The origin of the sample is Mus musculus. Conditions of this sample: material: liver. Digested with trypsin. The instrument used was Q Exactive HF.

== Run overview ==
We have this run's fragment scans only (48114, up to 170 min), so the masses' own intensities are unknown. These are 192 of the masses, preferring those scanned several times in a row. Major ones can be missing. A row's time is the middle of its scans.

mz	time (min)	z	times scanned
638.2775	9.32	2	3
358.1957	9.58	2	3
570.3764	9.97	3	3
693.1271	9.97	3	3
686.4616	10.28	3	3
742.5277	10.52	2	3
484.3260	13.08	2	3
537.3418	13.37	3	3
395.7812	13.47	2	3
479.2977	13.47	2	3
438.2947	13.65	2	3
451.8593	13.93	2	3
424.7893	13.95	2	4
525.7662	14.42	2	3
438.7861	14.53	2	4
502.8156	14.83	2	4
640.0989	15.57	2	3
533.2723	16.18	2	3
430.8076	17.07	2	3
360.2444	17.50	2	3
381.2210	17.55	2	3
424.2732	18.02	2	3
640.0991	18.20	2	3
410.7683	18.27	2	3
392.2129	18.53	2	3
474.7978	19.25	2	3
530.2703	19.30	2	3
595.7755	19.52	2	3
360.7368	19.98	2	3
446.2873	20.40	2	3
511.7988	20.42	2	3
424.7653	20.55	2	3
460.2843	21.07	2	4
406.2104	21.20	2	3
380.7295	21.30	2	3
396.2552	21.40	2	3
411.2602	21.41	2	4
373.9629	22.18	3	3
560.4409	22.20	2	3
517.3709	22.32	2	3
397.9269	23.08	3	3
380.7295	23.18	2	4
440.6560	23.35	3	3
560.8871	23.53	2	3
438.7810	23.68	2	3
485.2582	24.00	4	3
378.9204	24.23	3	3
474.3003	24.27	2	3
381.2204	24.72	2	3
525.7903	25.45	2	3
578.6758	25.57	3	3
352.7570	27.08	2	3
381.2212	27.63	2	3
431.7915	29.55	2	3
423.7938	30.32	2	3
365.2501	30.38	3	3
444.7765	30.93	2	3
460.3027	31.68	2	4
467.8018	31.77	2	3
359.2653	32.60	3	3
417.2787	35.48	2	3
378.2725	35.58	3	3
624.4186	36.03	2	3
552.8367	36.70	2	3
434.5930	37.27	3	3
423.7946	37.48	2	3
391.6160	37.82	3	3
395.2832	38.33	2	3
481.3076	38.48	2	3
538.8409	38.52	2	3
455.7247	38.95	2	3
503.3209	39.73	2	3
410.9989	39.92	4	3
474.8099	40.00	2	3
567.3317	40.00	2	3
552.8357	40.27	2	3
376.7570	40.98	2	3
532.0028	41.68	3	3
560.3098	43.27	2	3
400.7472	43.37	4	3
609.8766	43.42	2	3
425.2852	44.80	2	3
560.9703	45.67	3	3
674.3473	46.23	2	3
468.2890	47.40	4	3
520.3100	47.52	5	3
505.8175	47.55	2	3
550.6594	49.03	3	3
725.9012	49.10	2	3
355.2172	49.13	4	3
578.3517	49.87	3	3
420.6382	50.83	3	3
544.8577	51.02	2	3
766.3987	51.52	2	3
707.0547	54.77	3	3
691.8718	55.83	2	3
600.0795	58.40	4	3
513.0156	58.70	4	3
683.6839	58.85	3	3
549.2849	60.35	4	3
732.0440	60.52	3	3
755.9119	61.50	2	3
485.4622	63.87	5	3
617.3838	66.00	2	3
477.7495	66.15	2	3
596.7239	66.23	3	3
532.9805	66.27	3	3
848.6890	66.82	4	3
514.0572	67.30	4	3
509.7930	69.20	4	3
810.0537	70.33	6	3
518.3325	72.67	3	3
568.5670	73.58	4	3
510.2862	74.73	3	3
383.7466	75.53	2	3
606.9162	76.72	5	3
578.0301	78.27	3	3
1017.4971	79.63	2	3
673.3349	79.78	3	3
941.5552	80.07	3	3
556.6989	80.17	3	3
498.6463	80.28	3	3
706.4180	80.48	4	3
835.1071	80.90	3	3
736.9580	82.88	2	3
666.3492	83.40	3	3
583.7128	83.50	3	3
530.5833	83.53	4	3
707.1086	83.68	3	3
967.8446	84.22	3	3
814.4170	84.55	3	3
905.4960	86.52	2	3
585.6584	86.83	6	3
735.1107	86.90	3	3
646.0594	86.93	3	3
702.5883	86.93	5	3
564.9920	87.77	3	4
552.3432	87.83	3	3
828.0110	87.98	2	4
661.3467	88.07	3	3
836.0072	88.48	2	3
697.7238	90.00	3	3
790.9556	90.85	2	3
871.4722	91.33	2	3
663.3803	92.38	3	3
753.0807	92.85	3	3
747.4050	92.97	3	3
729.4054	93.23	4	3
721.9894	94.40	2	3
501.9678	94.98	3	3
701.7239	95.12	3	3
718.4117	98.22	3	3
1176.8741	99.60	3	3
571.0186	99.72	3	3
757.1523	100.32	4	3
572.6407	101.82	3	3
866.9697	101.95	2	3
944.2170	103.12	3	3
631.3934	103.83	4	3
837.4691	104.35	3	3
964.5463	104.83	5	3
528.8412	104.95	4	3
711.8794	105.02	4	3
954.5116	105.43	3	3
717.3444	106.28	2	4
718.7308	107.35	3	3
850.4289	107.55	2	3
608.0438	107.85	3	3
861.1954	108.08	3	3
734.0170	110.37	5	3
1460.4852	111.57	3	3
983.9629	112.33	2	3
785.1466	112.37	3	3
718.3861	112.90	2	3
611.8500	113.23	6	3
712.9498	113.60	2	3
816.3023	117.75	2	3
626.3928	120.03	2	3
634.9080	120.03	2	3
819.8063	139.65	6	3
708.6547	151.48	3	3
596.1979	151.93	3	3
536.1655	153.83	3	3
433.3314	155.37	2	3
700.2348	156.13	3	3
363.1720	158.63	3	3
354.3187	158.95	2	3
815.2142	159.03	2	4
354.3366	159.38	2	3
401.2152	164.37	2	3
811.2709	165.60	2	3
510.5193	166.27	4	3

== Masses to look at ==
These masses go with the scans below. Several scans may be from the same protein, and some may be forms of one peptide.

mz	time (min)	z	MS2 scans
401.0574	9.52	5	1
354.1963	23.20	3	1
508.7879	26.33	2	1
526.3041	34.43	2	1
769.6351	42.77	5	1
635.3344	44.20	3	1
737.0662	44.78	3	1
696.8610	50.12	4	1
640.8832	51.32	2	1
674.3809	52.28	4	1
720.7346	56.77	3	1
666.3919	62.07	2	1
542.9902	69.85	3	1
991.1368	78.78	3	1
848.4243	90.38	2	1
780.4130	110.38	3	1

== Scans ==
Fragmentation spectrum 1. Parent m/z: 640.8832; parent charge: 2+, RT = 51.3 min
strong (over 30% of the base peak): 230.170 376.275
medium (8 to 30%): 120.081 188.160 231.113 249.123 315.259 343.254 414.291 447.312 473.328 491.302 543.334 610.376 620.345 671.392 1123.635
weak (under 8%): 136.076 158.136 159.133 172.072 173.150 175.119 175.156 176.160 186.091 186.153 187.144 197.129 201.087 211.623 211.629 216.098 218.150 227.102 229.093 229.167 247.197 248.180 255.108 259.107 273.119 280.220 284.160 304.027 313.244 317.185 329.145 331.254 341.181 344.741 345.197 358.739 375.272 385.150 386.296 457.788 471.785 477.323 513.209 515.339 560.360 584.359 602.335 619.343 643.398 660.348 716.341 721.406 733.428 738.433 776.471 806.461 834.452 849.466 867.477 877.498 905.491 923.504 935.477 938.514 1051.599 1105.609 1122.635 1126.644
Fragment ions:
| m/z | ion |
|---|---|
| 136.076 | immonium Y |
| 230.170 | tag ion |
| 315.259 | a_1 |
| 329.145 | AEQ internal |
| 343.254 | b_1 |
| 376.275 | y_1 |
| 386.296 | a_2 |
| 414.291 | b_2 |
| 447.312 | y_2 |
| 515.339 | a_3 |
| 543.334 | b_3 |
| 610.376 | y_3 |
| 643.398 | a_4 |
| 671.392 | b_4 |
| 721.406 | y_4-NH3 |
| 738.433 | y_4 |
| 806.461 | a_5 |
| 834.452 | b_5 |
| 849.466 | y_5-H2O |
| 867.477 | y_5 |
| 877.498 | a_6 |
| 905.491 | b_6 |
| 938.514 | y_6 |
Best hit: [TMT6plex]-LAEQYAK[TMT6plex]
Est. probability: 99%
Close rivals: none

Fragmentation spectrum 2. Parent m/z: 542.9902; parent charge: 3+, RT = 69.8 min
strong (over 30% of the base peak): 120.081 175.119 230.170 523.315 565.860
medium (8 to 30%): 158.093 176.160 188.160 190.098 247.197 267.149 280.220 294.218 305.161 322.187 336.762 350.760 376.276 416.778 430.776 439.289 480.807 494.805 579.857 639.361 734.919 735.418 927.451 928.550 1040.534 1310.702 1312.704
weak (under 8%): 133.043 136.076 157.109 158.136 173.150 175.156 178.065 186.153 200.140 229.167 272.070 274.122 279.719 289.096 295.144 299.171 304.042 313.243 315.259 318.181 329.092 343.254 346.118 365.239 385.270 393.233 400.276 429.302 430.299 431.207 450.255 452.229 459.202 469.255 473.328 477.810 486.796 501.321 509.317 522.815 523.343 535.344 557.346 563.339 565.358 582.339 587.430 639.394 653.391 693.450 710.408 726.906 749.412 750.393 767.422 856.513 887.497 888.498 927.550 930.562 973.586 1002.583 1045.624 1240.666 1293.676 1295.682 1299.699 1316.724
Fragment ions:
| m/z | ion |
|---|---|
| 120.081 | immonium F |
| 133.043 | immonium C(cam) |
| 157.109 | y_1-H2O |
| 158.093 | y_1-NH3 |
| 175.119 | y_1 |
| 230.170 | tag ion |
| 267.149 | FF-CO internal |
| 274.122 | LC[Carbamidomethyl] internal |
| 289.096 | C[Carbamidomethyl]Q internal |
| 294.218 | b_1^2+ |
| 295.144 | FF internal |
| 299.171 | QGL internal |
| 305.161 | y_2-NH3 |
| 318.181 | GLF internal |
| 322.187 | y_2 |
| 346.118 | C[Carbamidomethyl]QG internal |
| 350.760 | b_2^2+ |
| 430.776 | b_3^2+ |
| 452.229 | y_3-NH3 |
| 459.202 | LC[Carbamidomethyl]QG internal |
| 469.255 | y_3 |
| 494.805 | b_4^2+ |
| 523.315 | b_5^2+ |
| 579.857 | b_6^2+ |
| 582.339 | y_4 |
| 587.430 | b_1 |
| 639.361 | y_5 |
| 653.391 | b_7^2+ |
| 750.393 | y_6-NH3 |
| 767.422 | y_6 |
| 927.451 | y_7 |
| 1040.534 | y_8 |
| 1045.624 | b_5 |
Best hit: [TMT6plex]-K[TMT6plex]LC[Carbamidomethyl]QGLFFR
Est. probability: 99%
Close rivals: none

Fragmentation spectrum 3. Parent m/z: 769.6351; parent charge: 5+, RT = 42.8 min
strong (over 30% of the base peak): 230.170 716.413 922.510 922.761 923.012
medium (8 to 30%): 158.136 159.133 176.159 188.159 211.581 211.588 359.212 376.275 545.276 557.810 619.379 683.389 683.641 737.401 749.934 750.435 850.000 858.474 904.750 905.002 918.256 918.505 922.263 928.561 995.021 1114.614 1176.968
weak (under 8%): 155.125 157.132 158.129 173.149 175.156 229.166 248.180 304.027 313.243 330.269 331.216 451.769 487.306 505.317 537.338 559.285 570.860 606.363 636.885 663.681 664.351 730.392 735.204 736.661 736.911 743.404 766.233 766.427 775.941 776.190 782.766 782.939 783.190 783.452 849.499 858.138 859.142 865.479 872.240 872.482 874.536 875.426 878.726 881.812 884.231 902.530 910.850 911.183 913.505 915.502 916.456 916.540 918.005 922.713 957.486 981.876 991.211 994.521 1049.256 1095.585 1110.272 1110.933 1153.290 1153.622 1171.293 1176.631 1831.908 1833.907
Fragment ions:
| m/z | ion |
|---|---|
| 230.170 | tag ion |
| 331.216 | a_1 |
| 359.212 | b_1 |
| 376.275 | y_1 |
| 451.769 | b_4^2+ |
| 487.306 | y_2-H2O |
| 505.317 | y_2 |
| 537.338 | y_5^2+ |
| 545.276 | b_3 |
| 557.810 | b_6^2+ |
| 619.379 | y_10^3+ |
| 636.885 | y_7^2+ |
| 663.681 | b_12^3+ |
| 716.413 | y_4 |
| 749.934 | y_9^2+ |
| 750.435 | y_9^2+ M+1 |
| 766.233 | precursor-NH3^5+ |
| 766.427 | precursor-NH3^5+ M+1 |
| 782.766 | b_13^3+ |
| 783.452 | PEAQK[TMT6plex] internal |
| 858.138 | b_15^3+ |
| 858.474 | b_15^3+ M+1 |
| 865.479 | b_9^2+ |
| 874.536 | a_4 |
| 881.812 | b_16^3+ |
| 902.530 | b_4 |
| 910.850 | y_16^3+ |
| 928.561 | y_10^2+ |
| 995.021 | b_12^2+ |
| 1114.614 | b_6 |
Best hit: [TMT6plex]-EGEK[TMT6plex]PDEK[TMT6plex]ESGDK[TMT6plex]PEAQK[TMT6plex]PNEK[TMT6plex]
Est. probability: 99%
Close rivals: none

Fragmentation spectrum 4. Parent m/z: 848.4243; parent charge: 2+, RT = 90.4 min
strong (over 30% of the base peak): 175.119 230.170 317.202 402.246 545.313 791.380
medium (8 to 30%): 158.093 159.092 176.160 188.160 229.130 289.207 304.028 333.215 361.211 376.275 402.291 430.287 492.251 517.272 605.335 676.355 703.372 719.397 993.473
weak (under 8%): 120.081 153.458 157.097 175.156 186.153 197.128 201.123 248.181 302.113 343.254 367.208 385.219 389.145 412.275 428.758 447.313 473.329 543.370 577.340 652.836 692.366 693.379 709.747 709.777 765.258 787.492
Fragment ions:
| m/z | ion |
|---|---|
| 158.093 | y_1-NH3 |
| 159.092 | immonium W |
| 175.119 | y_1 |
| 229.130 | y_2-NH3 |
| 230.170 | tag ion |
| 333.215 | a_1 |
| 361.211 | b_1 |
| 385.219 | y_4-NH3 |
| 389.145 | SWD internal |
| 402.246 | y_4 |
| 492.251 | b_2 |
| 517.272 | y_5 |
| 577.340 | a_3 |
| 605.335 | b_3 |
| 692.366 | b_4 |
| 703.372 | y_7 |
| 993.473 | b_6 |
Best hit: [TMT6plex]-MMLSWDVSN[Deamidated]GVAR
Est. probability: 90%
Close rivals: none

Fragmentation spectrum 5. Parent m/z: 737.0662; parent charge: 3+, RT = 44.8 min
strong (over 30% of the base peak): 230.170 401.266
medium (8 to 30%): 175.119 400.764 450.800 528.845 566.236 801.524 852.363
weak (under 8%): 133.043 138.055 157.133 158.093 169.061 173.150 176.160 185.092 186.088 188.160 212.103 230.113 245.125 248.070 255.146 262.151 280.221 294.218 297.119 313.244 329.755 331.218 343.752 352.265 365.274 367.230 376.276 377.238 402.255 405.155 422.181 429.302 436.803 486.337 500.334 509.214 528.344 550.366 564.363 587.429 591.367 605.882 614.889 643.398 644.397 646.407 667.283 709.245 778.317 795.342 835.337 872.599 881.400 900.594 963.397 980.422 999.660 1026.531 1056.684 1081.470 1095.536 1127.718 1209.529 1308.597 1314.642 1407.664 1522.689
Fragment ions: no assignments
Best hit: none found

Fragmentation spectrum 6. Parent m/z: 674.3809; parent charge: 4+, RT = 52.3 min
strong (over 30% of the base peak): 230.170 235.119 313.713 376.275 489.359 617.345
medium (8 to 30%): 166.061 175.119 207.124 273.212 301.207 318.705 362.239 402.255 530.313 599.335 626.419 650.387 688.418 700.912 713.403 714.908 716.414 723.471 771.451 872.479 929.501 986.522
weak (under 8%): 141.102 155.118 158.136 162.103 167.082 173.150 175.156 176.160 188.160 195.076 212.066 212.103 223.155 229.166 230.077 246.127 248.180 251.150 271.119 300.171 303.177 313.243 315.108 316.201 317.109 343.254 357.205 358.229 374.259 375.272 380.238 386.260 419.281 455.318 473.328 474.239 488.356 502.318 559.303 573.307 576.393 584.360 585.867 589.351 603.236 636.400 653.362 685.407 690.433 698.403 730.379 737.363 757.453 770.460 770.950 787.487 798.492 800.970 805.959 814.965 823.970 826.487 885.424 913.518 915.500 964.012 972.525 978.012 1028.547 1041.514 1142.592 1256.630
Fragment ions:
| m/z | ion |
|---|---|
| 207.124 | PH-CO internal |
| 212.103 | NP internal |
| 223.155 | HL-CO internal |
| 230.077 | DN internal |
| 230.170 | tag ion |
| 235.119 | PH internal |
| 251.150 | HL internal |
| 273.212 | a_1 |
| 301.207 | b_1 |
| 313.713 | y_3^2+ |
| 317.109 | SDN internal |
| 362.239 | y_4^2+ |
| 374.259 | a_2 |
| 376.275 | y_1 |
| 402.255 | b_2 |
| 455.318 | PK[TMT6plex] internal |
| 489.359 | y_2 |
| 502.318 | a_3 |
| 530.313 | b_3 |
| 584.360 | PK[TMT6plex]E internal |
| 585.867 | b_7^2+ |
| 589.351 | a_4 |
| 599.335 | b_4-H2O |
| 617.345 | b_4 |
| 626.419 | y_3 |
| 650.387 | b_8^2+ |
| 688.418 | a_5 |
| 698.403 | b_5-H2O |
| 713.403 | PK[TMT6plex]EE internal |
| 714.908 | b_9^2+ |
| 716.414 | b_5 |
| 723.471 | y_4 |
| 771.451 | b_10^2+ |
| 805.959 | b_11-H2O^2+ |
| 814.965 | b_11^2+ |
| 826.487 | PK[TMT6plex]EEI internal |
| 872.479 | b_12^2+ |
| 913.518 | PK[TMT6plex]EEIS internal |
| 929.501 | b_13^2+ |
| 978.012 | b_14-NH3^2+ |
| 986.522 | b_14^2+ |
Best hit: [TMT6plex]-ATQSVPK[TMT6plex]EEISDNNPHLK[TMT6plex]
Est. probability: 99%
Close rivals: none

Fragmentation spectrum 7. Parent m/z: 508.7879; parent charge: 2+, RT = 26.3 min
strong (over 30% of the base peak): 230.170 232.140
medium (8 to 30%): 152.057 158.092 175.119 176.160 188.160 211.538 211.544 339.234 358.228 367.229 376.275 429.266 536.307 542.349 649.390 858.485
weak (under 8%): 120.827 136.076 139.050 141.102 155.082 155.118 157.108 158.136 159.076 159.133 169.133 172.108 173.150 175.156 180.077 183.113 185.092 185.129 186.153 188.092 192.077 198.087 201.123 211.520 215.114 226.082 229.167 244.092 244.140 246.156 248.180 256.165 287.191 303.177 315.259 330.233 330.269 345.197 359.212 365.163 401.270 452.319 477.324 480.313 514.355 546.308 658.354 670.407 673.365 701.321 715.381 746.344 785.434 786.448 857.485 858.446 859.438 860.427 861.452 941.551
Fragment ions:
| m/z | ion |
|---|---|
| 157.108 | y_1-H2O |
| 158.092 | y_1-NH3 |
| 175.119 | y_1 |
| 215.114 | y_2-NH3 |
| 230.170 | tag ion |
| 232.140 | y_2 |
| 256.165 | AAI internal |
| 287.191 | b_1 |
| 330.233 | a_2 |
| 358.228 | b_2 |
| 401.270 | a_3 |
| 429.266 | b_3 |
| 514.355 | a_4 |
| 542.349 | b_4 |
| 670.407 | b_5 |
| 785.434 | b_6 |
Best hit: [TMT6plex]-GAAIQDGR
Est. probability: 85%
Close rivals: something unlisted (15%)

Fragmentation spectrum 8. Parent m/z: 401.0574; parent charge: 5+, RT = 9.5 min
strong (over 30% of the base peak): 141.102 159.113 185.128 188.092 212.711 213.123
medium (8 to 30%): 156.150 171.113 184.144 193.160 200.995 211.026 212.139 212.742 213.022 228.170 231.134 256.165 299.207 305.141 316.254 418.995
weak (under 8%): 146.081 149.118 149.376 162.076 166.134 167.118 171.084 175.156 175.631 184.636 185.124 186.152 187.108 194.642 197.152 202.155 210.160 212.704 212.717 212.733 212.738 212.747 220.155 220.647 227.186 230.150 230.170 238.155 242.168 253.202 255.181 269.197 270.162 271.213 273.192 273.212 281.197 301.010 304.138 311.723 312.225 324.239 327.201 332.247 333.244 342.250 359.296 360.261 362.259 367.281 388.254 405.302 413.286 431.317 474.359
Fragment ions: no assignments
Best hit: unknown

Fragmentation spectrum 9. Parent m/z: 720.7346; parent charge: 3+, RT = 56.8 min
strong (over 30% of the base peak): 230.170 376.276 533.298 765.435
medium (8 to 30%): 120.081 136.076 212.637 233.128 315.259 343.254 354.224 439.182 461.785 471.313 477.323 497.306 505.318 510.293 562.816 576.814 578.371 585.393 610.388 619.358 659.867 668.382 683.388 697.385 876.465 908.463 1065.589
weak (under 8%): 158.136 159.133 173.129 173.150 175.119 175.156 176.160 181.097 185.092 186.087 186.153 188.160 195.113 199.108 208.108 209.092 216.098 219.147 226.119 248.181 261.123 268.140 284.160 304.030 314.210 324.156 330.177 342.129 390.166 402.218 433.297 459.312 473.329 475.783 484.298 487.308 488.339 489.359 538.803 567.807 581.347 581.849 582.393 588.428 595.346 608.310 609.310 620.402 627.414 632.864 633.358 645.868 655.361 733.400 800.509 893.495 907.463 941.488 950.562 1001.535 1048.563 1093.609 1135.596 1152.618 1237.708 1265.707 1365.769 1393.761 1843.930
Fragment ions: no assignments
Best hit: unassigned

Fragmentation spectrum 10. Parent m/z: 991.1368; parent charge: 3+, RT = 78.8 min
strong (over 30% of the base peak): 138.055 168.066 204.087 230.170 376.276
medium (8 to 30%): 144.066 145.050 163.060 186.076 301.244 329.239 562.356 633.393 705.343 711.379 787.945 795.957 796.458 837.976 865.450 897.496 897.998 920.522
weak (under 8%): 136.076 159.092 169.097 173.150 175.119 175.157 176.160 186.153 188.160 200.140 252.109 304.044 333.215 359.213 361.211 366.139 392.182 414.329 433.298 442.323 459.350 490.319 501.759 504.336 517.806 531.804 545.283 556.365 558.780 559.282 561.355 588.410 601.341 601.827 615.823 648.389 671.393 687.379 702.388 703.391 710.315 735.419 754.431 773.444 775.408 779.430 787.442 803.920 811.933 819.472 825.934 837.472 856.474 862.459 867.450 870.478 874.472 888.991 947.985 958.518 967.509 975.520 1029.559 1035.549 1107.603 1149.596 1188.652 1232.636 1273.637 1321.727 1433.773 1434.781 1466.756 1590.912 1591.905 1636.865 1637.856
Fragment ions:
| m/z | ion |
|---|---|
| 138.055 | HexNAc fragment |
| 144.066 | HexNAc fragment |
| 159.092 | immonium W |
| 168.066 | HexNAc-2H2O |
| 186.076 | HexNAc-H2O |
| 204.087 | HexNAc |
| 230.170 | tag ion |
| 301.244 | a_1 |
| 329.239 | b_1 |
| 366.139 | HexHexNAc |
| 376.276 | y_1 |
| 414.329 | a_2 |
| 442.323 | b_2 |
| 556.365 | b_3 |
| 562.356 | y_2 |
| 633.393 | y_3 |
| 671.393 | b_4 |
| 754.431 | b_5-H2O |
| 795.957 | Y0^2+ |
| 796.458 | Y0^2+ M+1 |
| 819.472 | y_4 |
| 897.496 | Y1^2+ |
| 897.998 | Y1^2+ M+1 |
| 920.522 | y_5 |
| 958.518 | b_6 |
| 1029.559 | b_7 |
| 1035.549 | y_6 |
| 1149.596 | y_7 |
| 1590.912 | Y0 |
| 1591.905 | Y0 M+1 |
Best hit: [TMT6plex]-VIN[Glycan:HexNAc2Hex6]DTWAWK[TMT6plex] as its M+2 isotope
Est. probability: 90%
Close rivals: none

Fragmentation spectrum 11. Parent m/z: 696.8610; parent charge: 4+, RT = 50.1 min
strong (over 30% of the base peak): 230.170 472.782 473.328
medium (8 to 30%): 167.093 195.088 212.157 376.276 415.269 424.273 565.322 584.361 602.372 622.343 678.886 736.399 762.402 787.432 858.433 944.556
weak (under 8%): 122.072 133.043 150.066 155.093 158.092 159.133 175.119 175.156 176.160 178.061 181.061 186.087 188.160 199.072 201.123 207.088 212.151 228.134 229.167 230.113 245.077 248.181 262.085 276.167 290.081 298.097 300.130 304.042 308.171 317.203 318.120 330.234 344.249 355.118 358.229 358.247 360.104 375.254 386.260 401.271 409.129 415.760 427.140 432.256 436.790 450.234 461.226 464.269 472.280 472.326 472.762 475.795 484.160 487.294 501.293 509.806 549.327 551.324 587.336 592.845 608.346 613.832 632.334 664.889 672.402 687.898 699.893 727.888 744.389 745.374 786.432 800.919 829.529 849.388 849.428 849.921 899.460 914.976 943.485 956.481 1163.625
Fragment ions:
| m/z | ion |
|---|---|
| 133.043 | immonium C(cam) |
| 158.092 | GQ-CO internal |
| 167.093 | GH-CO internal |
| 186.087 | GQ internal |
| 195.088 | GH internal |
| 228.134 | NL internal |
| 230.170 | tag ion |
| 245.077 | DE internal |
| 262.085 | C[Carbamidomethyl]E-CO internal |
| 290.081 | C[Carbamidomethyl]E internal |
| 298.097 | HC[Carbamidomethyl] internal |
| 300.130 | GQN internal |
| 308.171 | LGH internal |
| 330.234 | a_1 |
| 355.118 | GHC[Carbamidomethyl] internal |
| 358.229 | b_1 |
| 358.247 | b_2^2+ |
| 360.104 | DED internal |
| 376.276 | y_1 |
| 409.129 | HC[Carbamidomethyl]E-H2O internal |
| 415.269 | b_3^2+ |
| 427.140 | HC[Carbamidomethyl]E internal |
| 450.234 | y_5^2+ |
| 464.269 | b_4-NH3^2+ |
| 472.782 | b_4^2+ |
| 473.328 | y_2 |
| 484.160 | GHC[Carbamidomethyl]E internal |
| 501.293 | b_5^2+ |
| 565.322 | b_6^2+ |
| 584.361 | y_3-H2O |
| 587.336 | K[TMT6plex]NN[Deamidated] internal |
| 602.372 | y_3 |
| 613.832 | b_7-NH3^2+ |
| 622.343 | b_7^2+ |
| 678.886 | b_8^2+ |
| 727.888 | b_9-NH3^2+ |
| 736.399 | b_9^2+ |
| 744.389 | y_4-H2O |
| 745.374 | y_4-NH3 |
| 762.402 | y_4 |
| 800.919 | b_10^2+ |
| 829.529 | b_3 |
| 849.428 | b_11-H2O^2+ |
| 849.921 | b_11-NH3^2+ |
| 858.433 | b_11^2+ |
| 899.460 | y_5 |
| 914.976 | b_12^2+ |
| 943.485 | b_13^2+ |
| 944.556 | b_4 |
| 956.481 | y_6 |
Best hit: [TMT6plex]-QK[TMT6plex]NN[Deamidated]GQNLDEDLGHC[Carbamidomethyl]EPK[TMT6plex]
Est. probability: 98%
Close rivals: none

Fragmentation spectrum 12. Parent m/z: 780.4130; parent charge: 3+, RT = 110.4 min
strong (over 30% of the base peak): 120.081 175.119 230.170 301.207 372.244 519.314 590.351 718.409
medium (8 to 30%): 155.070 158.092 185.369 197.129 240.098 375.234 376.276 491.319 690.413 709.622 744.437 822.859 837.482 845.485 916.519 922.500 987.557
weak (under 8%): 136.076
Fragment ions:
| m/z | ion |
|---|---|
| 120.081 | immonium F |
| 158.092 | y_1-NH3 |
| 175.119 | y_1 |
| 230.170 | tag ion |
| 301.207 | b_1 |
| 372.244 | b_2 |
| 375.234 | y_3 |
| 491.319 | a_3 |
| 519.314 | b_3 |
| 590.351 | b_4 |
| 690.413 | a_5 |
| 718.409 | b_5 |
| 744.437 | y_6 |
| 845.485 | y_7 |
| 916.519 | y_8 |
| 922.500 | b_7 |
| 987.557 | y_9 |
Best hit: [TMT6plex]-AAFAQFGSDLDAATQQLLSR
Est. probability: 99%
Close rivals: none

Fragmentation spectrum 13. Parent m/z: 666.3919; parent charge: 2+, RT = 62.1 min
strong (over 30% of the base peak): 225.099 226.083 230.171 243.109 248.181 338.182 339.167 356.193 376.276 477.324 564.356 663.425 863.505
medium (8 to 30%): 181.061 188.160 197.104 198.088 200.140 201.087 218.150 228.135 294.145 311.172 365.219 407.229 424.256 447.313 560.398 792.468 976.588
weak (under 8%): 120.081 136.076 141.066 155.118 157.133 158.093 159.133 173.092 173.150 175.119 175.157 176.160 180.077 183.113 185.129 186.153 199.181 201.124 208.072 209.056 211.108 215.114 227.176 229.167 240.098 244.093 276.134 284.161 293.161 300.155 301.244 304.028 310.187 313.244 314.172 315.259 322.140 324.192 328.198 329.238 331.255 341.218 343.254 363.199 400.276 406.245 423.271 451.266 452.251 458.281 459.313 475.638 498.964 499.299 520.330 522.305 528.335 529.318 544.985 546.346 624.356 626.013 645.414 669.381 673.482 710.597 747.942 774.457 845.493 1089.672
Fragment ions: no assignments
Best hit: not identified

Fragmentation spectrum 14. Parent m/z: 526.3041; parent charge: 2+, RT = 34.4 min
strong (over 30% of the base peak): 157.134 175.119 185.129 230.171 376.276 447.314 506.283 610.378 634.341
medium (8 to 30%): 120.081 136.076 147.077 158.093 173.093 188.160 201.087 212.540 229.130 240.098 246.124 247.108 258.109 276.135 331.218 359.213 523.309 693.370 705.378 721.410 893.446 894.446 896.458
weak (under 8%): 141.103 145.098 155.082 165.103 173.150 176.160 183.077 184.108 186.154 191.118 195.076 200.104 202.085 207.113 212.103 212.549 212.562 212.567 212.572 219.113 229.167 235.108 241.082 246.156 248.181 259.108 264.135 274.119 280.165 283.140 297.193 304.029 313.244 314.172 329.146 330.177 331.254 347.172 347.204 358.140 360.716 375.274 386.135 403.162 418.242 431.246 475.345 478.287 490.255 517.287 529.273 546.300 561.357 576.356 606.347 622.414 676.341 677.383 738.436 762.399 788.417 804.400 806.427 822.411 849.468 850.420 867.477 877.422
Against scan 1, this peptide measures about 229.16 Da lighter. The peaks in common include scan 1's y_1, y_2, y_3, y_4 and y_5. Shifted by that mass: that scan's b_2 to 185.129, b_3 to 314.172.
Fragment ions:
| m/z | ion |
|---|---|
| 136.076 | immonium Y |
| 157.134 | a_2 |
| 185.129 | b_2 |
| 230.171 | tag ion |
| 314.172 | b_3 |
| 329.146 | AEQ internal |
| 376.276 | y_1 |
| 447.314 | y_2 |
| 610.378 | y_3 |
| 721.410 | y_4-NH3 |
| 738.436 | y_4 |
| 849.468 | y_5-H2O |
| 867.477 | y_5 |
Best hit: LAEQYAK[TMT6plex]
Est. probability: 98%
Close rivals: none

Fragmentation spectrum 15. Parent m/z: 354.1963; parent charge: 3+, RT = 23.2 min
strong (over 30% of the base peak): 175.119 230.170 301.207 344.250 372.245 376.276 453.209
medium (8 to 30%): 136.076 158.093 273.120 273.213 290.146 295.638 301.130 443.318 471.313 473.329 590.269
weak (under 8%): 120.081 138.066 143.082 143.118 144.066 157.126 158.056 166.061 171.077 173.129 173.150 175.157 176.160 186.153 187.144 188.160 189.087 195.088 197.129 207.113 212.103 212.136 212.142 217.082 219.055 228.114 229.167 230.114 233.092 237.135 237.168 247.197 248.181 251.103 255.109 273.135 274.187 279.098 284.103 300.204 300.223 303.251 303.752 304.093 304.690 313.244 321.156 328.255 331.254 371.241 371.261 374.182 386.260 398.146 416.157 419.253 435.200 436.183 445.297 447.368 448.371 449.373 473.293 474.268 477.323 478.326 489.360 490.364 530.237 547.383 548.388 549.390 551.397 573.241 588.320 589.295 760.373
Fragment ions:
| m/z | ion |
|---|---|
| 136.076 | immonium Y |
| 158.093 | y_1-NH3 |
| 175.119 | y_1 |
| 230.170 | tag ion |
| 237.135 | VH internal |
| 251.103 | YD-CO internal |
| 273.120 | y_2-NH3 |
| 273.135 | HY-CO internal |
| 273.213 | a_1 |
| 279.098 | YD internal |
| 290.146 | y_2 |
| 295.638 | y_4^2+ |
| 301.130 | HY internal |
| 301.207 | b_1 |
| 304.690 | b_4^2+ |
| 344.250 | a_2 |
| 372.245 | b_2 |
| 416.157 | HYD internal |
| 435.200 | y_3-H2O |
| 436.183 | y_3-NH3 |
| 443.318 | a_3 |
| 453.209 | y_3 |
| 471.313 | b_3 |
| 573.241 | y_4-NH3 |
| 590.269 | y_4 |
| 760.373 | y_6 |
Best hit: [TMT6plex]-AAVHYDR
Est. probability: 99%
Close rivals: none

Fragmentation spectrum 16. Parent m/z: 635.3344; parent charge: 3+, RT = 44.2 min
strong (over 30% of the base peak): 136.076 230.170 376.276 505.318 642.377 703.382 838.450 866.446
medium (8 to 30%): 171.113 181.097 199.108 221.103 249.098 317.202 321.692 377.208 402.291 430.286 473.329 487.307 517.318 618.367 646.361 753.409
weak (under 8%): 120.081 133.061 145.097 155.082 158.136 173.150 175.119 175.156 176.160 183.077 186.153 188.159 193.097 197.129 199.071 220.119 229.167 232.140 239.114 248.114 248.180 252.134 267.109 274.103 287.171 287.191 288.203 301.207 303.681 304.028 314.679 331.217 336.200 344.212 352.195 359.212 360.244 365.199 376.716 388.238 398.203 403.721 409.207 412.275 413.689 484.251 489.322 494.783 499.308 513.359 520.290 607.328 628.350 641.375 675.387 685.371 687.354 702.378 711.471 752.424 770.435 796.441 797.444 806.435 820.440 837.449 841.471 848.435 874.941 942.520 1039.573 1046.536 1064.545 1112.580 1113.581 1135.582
Fragment ions: no assignments
Best hit: no confident match

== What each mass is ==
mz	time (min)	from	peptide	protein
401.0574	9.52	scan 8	not assigned	-
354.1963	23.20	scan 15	[TMT6plex]-AAVHYDR	Alyref
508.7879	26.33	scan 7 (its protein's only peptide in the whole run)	[TMT6plex]-GAAIQDGR	Pard3 (rests on one peptide)
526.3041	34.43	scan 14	LAEQYAK[TMT6plex]	Otc
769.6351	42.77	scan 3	[TMT6plex]-EGEK[TMT6plex]PDEK[TMT6plex]ESGDK[TMT6plex]PEAQK[TMT6plex]PNEK[TMT6plex]	Hyou1
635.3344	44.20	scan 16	not assigned	-
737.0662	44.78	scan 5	not assigned	-
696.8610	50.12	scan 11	[TMT6plex]-QK[TMT6plex]NN[Deamidated]GQNLDEDLGHC[Carbamidomethyl]EPK[TMT6plex]	Grpel1
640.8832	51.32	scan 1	[TMT6plex]-LAEQYAK[TMT6plex]	Otc
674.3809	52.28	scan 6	[TMT6plex]-ATQSVPK[TMT6plex]EEISDNNPHLK[TMT6plex]	Grpel1 (or a close relative)
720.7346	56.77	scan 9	not assigned	-
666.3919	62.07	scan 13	not assigned	-
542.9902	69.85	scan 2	[TMT6plex]-K[TMT6plex]LC[Carbamidomethyl]QGLFFR	Hyou1
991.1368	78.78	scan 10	[TMT6plex]-VIN[Glycan:HexNAc2Hex6]DTWAWK[TMT6plex] as its M+2 isotope	Hyou1
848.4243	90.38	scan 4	[TMT6plex]-MMLSWDVSN[Deamidated]GVAR	Uroc1
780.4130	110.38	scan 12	[TMT6plex]-AAFAQFGSDLDAATQQLLSR	Atp5f1a

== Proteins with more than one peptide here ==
- Scans 2, 3 and 10: 3 peptides of Hypoxia up-regulated protein 1 (Hyou1, Q9JKR6). These scans cover residues 648-669, 803-811 and 860-868 of its 999 residues.
- Scans 6 and 11: 2 peptides of GrpE protein homolog 1, mitochondrial (Grpel1, Q99LP6). These scans cover residues 33-50 and 121-138 of its 217 residues. 1 of the peptides could also come from a close relative.